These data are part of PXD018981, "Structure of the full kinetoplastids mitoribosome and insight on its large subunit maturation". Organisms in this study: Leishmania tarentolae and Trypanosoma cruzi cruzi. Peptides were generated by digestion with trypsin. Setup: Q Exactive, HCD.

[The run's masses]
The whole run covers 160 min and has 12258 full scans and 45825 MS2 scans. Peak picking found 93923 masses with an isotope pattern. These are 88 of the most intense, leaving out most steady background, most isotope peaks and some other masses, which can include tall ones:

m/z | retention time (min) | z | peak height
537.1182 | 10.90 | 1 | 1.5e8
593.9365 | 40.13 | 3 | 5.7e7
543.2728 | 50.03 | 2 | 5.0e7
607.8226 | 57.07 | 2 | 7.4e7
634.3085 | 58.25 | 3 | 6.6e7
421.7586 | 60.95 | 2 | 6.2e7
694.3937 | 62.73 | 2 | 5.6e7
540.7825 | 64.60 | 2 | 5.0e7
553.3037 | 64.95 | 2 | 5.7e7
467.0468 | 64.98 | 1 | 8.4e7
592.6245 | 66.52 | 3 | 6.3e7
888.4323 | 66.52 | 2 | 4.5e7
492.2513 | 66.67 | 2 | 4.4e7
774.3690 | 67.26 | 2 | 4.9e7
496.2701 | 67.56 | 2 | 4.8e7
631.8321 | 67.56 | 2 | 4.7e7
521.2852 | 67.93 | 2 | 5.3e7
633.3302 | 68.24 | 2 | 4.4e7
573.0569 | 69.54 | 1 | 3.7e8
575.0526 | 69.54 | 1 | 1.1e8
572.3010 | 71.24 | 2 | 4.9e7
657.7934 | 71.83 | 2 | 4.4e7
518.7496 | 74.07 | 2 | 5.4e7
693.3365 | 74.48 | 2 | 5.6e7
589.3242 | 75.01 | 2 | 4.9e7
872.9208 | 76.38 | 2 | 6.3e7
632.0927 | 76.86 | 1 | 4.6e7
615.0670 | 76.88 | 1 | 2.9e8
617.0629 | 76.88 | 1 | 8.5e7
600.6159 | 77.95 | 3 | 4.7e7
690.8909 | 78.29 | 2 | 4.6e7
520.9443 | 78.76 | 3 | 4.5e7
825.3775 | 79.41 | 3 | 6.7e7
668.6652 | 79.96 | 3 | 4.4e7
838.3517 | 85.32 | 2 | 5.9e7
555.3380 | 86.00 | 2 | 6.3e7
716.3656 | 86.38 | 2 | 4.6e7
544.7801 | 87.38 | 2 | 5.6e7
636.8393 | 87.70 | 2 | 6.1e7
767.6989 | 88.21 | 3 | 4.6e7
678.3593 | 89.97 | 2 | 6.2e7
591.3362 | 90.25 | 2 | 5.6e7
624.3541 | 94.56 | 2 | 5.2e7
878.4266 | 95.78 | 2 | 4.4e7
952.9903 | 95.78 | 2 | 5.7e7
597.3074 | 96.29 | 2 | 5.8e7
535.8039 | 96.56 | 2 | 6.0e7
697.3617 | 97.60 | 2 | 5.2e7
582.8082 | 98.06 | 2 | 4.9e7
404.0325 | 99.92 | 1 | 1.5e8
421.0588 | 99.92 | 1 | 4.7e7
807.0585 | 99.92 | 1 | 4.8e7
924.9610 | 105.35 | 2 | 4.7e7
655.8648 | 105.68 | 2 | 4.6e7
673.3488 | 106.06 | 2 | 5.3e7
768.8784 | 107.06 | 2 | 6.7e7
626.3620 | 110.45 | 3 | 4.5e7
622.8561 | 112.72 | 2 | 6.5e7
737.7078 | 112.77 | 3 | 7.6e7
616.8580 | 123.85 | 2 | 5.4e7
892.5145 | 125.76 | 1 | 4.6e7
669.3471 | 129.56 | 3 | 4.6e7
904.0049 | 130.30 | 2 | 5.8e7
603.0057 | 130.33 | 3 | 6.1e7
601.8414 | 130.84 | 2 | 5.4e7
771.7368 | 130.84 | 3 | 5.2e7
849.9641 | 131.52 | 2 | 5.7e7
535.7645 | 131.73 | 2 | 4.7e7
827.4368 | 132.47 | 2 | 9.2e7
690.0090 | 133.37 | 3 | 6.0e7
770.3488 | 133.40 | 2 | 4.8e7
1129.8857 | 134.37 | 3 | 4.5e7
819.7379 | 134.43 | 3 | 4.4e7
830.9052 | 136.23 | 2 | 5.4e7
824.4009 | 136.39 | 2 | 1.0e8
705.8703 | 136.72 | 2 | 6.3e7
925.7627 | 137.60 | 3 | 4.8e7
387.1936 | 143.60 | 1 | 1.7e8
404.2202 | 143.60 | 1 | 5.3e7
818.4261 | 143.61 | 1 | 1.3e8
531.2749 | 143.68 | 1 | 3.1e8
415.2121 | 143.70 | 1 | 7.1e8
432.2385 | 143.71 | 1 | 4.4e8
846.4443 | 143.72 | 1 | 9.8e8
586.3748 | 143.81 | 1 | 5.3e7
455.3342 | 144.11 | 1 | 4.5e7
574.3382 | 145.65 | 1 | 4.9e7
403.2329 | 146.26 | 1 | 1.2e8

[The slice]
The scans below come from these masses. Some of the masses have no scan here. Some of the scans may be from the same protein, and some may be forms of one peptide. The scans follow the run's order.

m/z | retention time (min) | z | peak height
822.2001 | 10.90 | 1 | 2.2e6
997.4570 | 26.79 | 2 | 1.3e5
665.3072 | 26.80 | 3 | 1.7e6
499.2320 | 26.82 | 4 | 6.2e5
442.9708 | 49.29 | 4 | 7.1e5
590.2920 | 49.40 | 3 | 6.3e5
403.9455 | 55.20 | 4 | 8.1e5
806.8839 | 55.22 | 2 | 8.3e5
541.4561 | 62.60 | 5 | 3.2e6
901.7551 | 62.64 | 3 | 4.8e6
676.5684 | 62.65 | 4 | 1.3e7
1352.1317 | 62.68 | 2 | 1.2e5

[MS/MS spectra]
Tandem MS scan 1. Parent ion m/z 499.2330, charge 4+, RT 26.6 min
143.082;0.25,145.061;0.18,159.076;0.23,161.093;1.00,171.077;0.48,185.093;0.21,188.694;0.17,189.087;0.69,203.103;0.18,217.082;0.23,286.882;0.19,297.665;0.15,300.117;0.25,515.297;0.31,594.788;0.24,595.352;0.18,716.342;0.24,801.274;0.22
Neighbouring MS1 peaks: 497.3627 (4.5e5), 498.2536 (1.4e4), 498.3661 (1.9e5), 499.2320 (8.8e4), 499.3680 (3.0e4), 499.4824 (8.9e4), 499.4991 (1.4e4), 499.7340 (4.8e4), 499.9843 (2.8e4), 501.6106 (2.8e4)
Candidate peptides:
1. TSETGSSGVERESGDDRPK (low, 60%)
2. something unlisted (low, 40%)
Protein: DUF4460 domain-containing protein (LtaPh_2619800, A0A640KJ79), if the peptide is right
Fragment ions: 145.061 = internal GS, 159.076 = internal TG, 161.093 = a2, 171.077 = b2-H2O, 189.087 = b2, 217.082 = internal SE, 300.117 = b3-H2O, 515.297 = y4, 594.788 = y10^2, 716.342 = y13^2

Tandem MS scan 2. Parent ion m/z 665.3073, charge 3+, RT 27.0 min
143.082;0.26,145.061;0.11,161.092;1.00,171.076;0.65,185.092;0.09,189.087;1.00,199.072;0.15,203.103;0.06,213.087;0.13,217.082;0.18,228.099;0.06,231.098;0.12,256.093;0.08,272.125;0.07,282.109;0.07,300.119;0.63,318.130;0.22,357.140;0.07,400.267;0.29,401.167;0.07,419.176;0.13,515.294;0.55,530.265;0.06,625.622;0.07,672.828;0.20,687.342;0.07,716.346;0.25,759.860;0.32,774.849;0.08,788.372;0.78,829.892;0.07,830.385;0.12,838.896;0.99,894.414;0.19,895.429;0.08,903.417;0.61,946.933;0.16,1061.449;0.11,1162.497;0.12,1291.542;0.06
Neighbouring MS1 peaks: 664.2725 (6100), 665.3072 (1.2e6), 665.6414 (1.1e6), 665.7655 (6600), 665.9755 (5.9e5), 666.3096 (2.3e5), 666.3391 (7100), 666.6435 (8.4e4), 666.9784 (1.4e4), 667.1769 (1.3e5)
Candidate peptides:
1. TSETGSSGVERESGDDRPK (high, 99%)
Protein: DUF4460 domain-containing protein (LtaPh_2619800, A0A640KJ79)
Fragment ions: 145.061 = internal GS, 161.092 = a2, 171.076 = b2-H2O, 189.087 = b2, 199.072 = internal SE-H2O, 203.103 = internal ET-CO, 213.087 = internal ET-H2O, 217.082 = internal SE, 231.098 = internal ET, 300.119 = b3-H2O, 318.130 = b3, 400.267 = y3, 401.167 = b4-H2O, 419.176 = b4, 515.294 = y4, 530.265 = y9^2, 672.828 = y12^2, 687.342 = y6, 716.346 = y13^2, 759.860 = y14^2, 788.372 = y15^2, 829.892 = y16-H2O^2, 830.385 = y16-NH3^2, 838.896 = y16^2, 894.414 = y17-H2O^2, 903.417 = y8, 946.933 = y18^2

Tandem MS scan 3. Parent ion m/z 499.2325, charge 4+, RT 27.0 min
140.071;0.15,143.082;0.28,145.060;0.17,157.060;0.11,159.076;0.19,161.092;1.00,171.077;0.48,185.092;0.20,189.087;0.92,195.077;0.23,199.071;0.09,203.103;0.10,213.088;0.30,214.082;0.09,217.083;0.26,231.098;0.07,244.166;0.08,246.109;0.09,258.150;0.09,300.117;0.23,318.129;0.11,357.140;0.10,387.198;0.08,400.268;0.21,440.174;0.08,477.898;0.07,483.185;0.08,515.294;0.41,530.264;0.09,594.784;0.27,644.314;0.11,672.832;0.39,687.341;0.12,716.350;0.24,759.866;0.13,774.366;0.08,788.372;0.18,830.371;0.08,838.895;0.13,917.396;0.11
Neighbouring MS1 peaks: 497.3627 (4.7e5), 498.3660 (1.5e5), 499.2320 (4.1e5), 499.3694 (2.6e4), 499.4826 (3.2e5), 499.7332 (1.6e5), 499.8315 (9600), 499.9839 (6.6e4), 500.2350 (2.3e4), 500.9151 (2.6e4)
The same neutral mass as scan 2, in a different charge state and at about the same time. Recurring here: that scan's y4, y6, y9^2, y12^2, y13^2, y14^2, y15^2 and y16^2.
Candidate peptides:
1. TSETGSSGVERESGDDRPK (high, 99%)
Protein: DUF4460 domain-containing protein (LtaPh_2619800, A0A640KJ79)
Fragment ions: 145.060 = internal GS, 159.076 = internal TG, 161.092 = a2, 171.077 = b2-H2O, 189.087 = b2, 199.071 = internal SE-H2O, 203.103 = internal ET-CO, 213.088 = internal ET-H2O, 217.083 = internal SE, 231.098 = internal ET, 244.166 = y2, 246.109 = internal TGS, 258.150 = y4^2, 300.117 = b3-H2O, 318.129 = b3, 400.268 = y3, 477.898 = y13^3, 515.294 = y4, 530.264 = y9^2, 594.784 = y10^2, 644.314 = y11^2, 672.832 = y12^2, 687.341 = y6, 716.350 = y13^2, 759.866 = y14^2, 774.366 = y7, 788.372 = y15^2, 830.371 = y16-NH3^2, 838.895 = y16^2, 917.396 = b10-H2O

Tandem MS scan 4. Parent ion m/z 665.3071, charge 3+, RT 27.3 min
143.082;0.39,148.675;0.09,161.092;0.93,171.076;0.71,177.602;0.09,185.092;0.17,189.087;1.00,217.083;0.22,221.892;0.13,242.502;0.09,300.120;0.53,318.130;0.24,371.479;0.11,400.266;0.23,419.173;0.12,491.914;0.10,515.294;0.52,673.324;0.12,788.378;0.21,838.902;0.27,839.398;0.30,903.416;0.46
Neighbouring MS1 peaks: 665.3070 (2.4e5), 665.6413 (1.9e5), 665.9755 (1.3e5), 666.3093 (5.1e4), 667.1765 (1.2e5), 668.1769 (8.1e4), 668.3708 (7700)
The same precursor as scan 2 and at about the same time. Recurring here: that scan's b2, b3, b4, y3, y4, y8, y15^2 and y16^2.
Candidate peptides:
1. TSETGSSGVERESGDDRPK (fairly high, 90%)
Protein: DUF4460 domain-containing protein (LtaPh_2619800, A0A640KJ79)
Fragment ions: 161.092 = a2, 171.076 = b2-H2O, 189.087 = b2, 217.083 = internal SE, 300.120 = b3-H2O, 318.130 = b3, 400.266 = y3, 419.173 = b4, 515.294 = y4, 788.378 = y15^2, 838.902 = y16^2, 839.398 = y16^2 13C, 903.416 = y8

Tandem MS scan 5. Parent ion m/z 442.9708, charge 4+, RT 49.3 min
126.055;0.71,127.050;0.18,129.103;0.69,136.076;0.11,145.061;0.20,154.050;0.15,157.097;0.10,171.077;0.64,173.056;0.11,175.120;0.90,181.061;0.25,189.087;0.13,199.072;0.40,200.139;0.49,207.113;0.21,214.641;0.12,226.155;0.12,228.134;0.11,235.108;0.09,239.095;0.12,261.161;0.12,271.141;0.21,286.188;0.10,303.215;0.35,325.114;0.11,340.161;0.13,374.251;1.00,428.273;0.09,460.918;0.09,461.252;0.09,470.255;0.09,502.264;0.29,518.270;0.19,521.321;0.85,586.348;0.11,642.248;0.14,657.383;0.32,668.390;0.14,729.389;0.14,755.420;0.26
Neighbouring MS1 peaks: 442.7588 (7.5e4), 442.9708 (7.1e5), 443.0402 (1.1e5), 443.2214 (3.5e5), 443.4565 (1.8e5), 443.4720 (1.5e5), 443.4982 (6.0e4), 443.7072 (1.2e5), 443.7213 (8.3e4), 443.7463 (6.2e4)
Candidate peptides:
1. ESGDDRPKESFFAKR (high, 99%)
Protein: DUF4460 domain-containing protein (LtaPh_2619800, A0A640KJ79)
Fragment ions: 127.050 = internal SG-H2O, 145.061 = internal SG, 173.056 = internal GD, 175.120 = y1, 189.087 = a2, 199.072 = b2-H2O, 200.139 = internal AK, 207.113 = internal SF-CO, 226.155 = internal PK, 235.108 = internal SF, 261.161 = y4^2, 286.188 = y2-NH3, 303.215 = y2, 374.251 = y3, 460.918 = y11^3, 461.252 = y11^3 13C, 518.270 = y13^3, 521.321 = y4, 642.248 = b6-H2O, 668.390 = y5, 755.420 = y6

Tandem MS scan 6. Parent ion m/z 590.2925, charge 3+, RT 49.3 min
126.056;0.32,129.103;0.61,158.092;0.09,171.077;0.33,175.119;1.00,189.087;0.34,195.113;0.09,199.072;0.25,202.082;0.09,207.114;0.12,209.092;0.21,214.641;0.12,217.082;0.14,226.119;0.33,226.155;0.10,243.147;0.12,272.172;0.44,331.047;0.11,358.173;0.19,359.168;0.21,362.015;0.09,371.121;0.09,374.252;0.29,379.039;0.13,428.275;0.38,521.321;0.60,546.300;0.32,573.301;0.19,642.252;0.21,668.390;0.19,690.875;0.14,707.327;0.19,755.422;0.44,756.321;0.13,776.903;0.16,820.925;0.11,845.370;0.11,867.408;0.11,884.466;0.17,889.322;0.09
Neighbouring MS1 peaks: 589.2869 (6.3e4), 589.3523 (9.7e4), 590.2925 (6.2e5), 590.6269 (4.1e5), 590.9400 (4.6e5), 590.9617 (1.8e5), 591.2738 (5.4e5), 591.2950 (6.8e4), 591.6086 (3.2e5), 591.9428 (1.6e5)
The same neutral mass as scan 5, in a different charge state and at about the same time. Shared peaks include scan 5's y1, y3, y4, y5 and y6.
Candidate peptides:
1. ESGDDRPKESFFAKR (high, 99%)
Protein: DUF4460 domain-containing protein (LtaPh_2619800, A0A640KJ79)
Fragment ions: 158.092 = y1-NH3, 175.119 = y1, 189.087 = a2, 199.072 = b2-H2O, 217.082 = b2, 226.155 = internal PK, 371.121 = b4-H2O, 374.252 = y3, 521.321 = y4, 546.300 = y9-H2O^2, 642.252 = b6-H2O, 668.390 = y5, 690.875 = y11^2, 755.422 = y6, 776.903 = y13^2, 884.466 = y7

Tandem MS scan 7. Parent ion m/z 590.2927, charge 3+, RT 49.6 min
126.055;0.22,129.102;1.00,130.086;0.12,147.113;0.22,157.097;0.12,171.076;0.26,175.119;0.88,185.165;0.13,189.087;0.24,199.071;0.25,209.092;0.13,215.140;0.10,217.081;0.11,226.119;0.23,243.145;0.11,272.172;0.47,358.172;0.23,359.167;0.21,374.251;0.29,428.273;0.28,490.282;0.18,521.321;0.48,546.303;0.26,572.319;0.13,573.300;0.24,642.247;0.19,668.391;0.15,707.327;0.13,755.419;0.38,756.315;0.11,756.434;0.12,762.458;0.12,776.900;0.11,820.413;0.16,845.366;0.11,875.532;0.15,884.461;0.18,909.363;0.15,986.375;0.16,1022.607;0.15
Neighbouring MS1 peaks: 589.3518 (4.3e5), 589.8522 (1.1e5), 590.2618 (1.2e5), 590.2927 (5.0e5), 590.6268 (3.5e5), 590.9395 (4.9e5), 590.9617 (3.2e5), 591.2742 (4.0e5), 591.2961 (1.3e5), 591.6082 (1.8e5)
The same precursor as scan 6 and at about the same time. Recurring here: scan 6's b2, y1, y3, y4, y5, y6, y7 and y13^2.
Candidate peptides:
1. ESGDDRPKESFFAKR (high, 99%)
Protein: DUF4460 domain-containing protein (LtaPh_2619800, A0A640KJ79)
Fragment ions: 175.119 = y1, 189.087 = a2, 199.071 = b2-H2O, 217.081 = b2, 374.251 = y3, 521.321 = y4, 546.303 = y9-H2O^2, 642.247 = b6-H2O, 668.391 = y5, 755.419 = y6, 776.900 = y13^2, 820.413 = y14^2, 884.461 = y7

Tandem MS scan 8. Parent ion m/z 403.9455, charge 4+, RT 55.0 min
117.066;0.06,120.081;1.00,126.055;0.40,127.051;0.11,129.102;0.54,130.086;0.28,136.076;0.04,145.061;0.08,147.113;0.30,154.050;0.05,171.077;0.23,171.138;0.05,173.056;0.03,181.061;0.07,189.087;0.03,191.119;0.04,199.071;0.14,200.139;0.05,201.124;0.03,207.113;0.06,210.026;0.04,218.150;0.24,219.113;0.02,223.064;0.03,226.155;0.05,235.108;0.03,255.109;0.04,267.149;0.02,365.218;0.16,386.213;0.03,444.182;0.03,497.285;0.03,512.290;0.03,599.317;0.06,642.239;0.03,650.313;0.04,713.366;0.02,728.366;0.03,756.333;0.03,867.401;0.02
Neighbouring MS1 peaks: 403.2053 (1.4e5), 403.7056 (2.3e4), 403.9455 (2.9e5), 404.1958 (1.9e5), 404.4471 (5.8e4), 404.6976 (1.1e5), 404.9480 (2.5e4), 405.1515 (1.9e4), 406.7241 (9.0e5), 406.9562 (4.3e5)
Relative to scan 5, the neutral mass is about 156.10 Da lighter. Shifted by that mass: that scan's y2 to 147.113 (y1 here), y3 to 218.150 (y2 here), y4 to 365.218 (y3 here), y5 to 512.290 (y4 here), y6 to 599.317 (y5 here).
Candidate peptides:
1. ESGDDRPKESFFAK (fairly high, 90%)
Protein: DUF4460 domain-containing protein (LtaPh_2619800, A0A640KJ79)
Fragment ions: 117.066 = internal SG-CO, 120.081 = F immonium, 127.051 = internal SG-H2O, 129.102 = y1-H2O, 130.086 = y1-NH3, 145.061 = internal SG, 147.113 = y1, 173.056 = internal GD, 189.087 = a2, 191.119 = internal FA-CO, 199.071 = b2-H2O, 200.139 = y2-H2O, 201.124 = y2-NH3, 207.113 = internal SF-CO, 218.150 = y2, 219.113 = internal FA, 226.155 = internal PK, 235.108 = internal SF, 365.218 = y3, 444.182 = internal GDDR, 497.285 = internal DRPK, 512.290 = y4, 599.317 = y5, 728.366 = y6, 867.401 = b8-H2O

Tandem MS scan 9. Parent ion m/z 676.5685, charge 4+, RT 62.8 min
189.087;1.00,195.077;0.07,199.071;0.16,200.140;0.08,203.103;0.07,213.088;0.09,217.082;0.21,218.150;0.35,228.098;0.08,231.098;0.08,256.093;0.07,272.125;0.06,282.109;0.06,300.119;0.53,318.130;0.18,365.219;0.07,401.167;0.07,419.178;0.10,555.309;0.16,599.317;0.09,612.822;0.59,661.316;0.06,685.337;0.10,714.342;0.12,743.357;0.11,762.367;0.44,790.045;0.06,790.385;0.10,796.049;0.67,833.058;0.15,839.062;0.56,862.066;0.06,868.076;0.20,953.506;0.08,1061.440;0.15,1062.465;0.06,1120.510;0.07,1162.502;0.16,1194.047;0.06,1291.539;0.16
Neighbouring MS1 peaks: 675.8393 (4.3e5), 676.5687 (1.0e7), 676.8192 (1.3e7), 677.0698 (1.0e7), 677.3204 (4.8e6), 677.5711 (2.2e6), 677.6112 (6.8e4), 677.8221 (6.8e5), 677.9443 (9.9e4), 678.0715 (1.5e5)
Against scan 3, this peptide measures about 709.34 Da heavier. Recurring here: scan 3's b2 and b3. Shifted by that mass, divided by the ion's charge: that scan's y2 to 953.506 (y8 here), y4^2 to 612.822 (y10^2 here), y13^3 to 714.342 (y19^3 here).
Candidate peptides:
1. TSETGSSGVERESGDDRPKESFFAK (high, 99%)
Protein: DUF4460 domain-containing protein (LtaPh_2619800, A0A640KJ79)
Fragment ions: 189.087 = b2, 199.071 = internal SE-H2O, 200.140 = y2-H2O, 203.103 = internal ET-CO, 213.088 = internal ET-H2O, 217.082 = internal SE, 218.150 = y2, 231.098 = internal ET, 300.119 = b3-H2O, 318.130 = b3, 365.219 = y3, 401.167 = b4-H2O, 419.178 = b4, 555.309 = y9^2, 599.317 = y5, 612.822 = y10^2, 685.337 = y18^3, 714.342 = y19^3, 743.357 = y20^3, 762.367 = y21^3, 796.049 = y22^3, 839.062 = y23^3, 868.076 = y24^3, 953.506 = y8

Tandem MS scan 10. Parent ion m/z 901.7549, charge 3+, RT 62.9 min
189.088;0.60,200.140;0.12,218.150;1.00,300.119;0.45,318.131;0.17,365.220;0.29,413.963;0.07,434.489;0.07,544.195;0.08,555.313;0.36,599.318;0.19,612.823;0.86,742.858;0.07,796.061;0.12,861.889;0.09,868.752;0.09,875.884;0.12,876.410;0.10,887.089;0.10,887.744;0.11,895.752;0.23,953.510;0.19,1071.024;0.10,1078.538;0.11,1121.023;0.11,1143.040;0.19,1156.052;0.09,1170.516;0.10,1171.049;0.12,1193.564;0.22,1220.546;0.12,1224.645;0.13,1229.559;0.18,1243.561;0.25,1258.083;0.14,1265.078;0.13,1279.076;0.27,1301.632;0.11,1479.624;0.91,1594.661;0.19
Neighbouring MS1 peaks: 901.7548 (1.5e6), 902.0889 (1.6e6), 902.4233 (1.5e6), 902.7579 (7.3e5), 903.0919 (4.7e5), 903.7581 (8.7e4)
Same neutral mass as scan 9, at another charge and at about the same time. The peaks in common include that scan's b2, b3, y2, y3, y5, y8, y9^2 and y10^2.
Candidate peptides:
1. TSETGSSGVERESGDDRPKESFFAK (high, 99%)
Protein: DUF4460 domain-containing protein (LtaPh_2619800, A0A640KJ79)
Fragment ions: 189.088 = b2, 200.140 = y2-H2O, 218.150 = y2, 300.119 = b3-H2O, 318.131 = b3, 365.220 = y3, 555.313 = y9^2, 599.318 = y5, 612.823 = y10^2, 875.884 = b17^2, 876.410 = y15-NH3^2, 895.752 = precursor-H2O^3, 953.510 = y8, 1071.024 = y19^2, 1143.040 = y21^2, 1193.564 = y22^2, 1220.546 = b12, 1224.645 = y10, 1243.561 = b23^2, 1258.083 = y23^2, 1279.076 = b24^2, 1479.624 = b15, 1594.661 = b16

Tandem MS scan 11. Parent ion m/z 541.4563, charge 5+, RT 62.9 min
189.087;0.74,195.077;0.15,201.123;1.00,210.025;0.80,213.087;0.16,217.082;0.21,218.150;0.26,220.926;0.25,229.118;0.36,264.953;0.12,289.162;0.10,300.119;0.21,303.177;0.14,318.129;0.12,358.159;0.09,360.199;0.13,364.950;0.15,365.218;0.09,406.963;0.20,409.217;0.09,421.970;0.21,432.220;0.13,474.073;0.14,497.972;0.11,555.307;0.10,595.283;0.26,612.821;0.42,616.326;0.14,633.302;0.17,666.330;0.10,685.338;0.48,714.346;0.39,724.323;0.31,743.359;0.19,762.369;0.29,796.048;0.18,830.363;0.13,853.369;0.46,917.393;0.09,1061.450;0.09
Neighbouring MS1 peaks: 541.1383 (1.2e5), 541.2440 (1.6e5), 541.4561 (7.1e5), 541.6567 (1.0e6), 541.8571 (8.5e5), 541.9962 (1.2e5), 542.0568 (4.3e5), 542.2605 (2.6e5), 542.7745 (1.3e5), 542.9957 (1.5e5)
The same neutral mass as scan 9, at another charge and at about the same time. Shared peaks include that scan's y3, y9^2, y10^2, y18^3, y19^3, y20^3, y21^3 and y22^3.
Candidate peptides:
1. TSETGSSGVERESGDDRPKESFFAK (high, 99%)
Protein: DUF4460 domain-containing protein (LtaPh_2619800, A0A640KJ79)
Fragment ions: 189.087 = b2, 201.123 = y2-NH3, 217.082 = internal SE, 218.150 = y2, 229.118 = internal VE, 300.119 = b3-H2O, 318.129 = b3, 365.218 = y3, 555.307 = y9^2, 612.821 = y10^2, 633.302 = y16^3, 666.330 = y17^3, 685.338 = y18^3, 714.346 = y19^3, 743.359 = y20^3, 762.369 = y21^3, 796.048 = y22^3, 917.393 = b10-H2O

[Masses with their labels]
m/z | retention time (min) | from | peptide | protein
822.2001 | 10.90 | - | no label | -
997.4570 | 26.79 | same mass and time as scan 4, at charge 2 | TSETGSSGVERESGDDRPK | DUF4460 domain-containing protein (A0A640KJ79)
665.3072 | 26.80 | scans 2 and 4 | TSETGSSGVERESGDDRPK | DUF4460 domain-containing protein (A0A640KJ79)
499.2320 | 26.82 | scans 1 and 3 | TSETGSSGVERESGDDRPK | DUF4460 domain-containing protein (A0A640KJ79)
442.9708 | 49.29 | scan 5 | ESGDDRPKESFFAKR | DUF4460 domain-containing protein (A0A640KJ79)
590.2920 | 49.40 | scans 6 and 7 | ESGDDRPKESFFAKR | DUF4460 domain-containing protein (A0A640KJ79)
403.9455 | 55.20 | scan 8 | ESGDDRPKESFFAK | DUF4460 domain-containing protein (A0A640KJ79)
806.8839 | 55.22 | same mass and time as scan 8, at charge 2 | ESGDDRPKESFFAK | DUF4460 domain-containing protein (A0A640KJ79)
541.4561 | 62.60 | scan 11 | TSETGSSGVERESGDDRPKESFFAK | DUF4460 domain-containing protein (A0A640KJ79)
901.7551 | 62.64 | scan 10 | TSETGSSGVERESGDDRPKESFFAK | DUF4460 domain-containing protein (A0A640KJ79)
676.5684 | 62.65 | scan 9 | TSETGSSGVERESGDDRPKESFFAK | DUF4460 domain-containing protein (A0A640KJ79)
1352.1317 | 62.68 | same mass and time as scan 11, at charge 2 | TSETGSSGVERESGDDRPKESFFAK | DUF4460 domain-containing protein (A0A640KJ79)

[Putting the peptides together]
- Scans 2, 3, 4, 5, 6, 7, 8, 9, 10 and 11: 4 peptides of DUF4460 domain-containing protein (LtaPh_2619800, A0A640KJ79). These scans cover residues 90-115 of its 739 residues. Scan 1 may belong here too.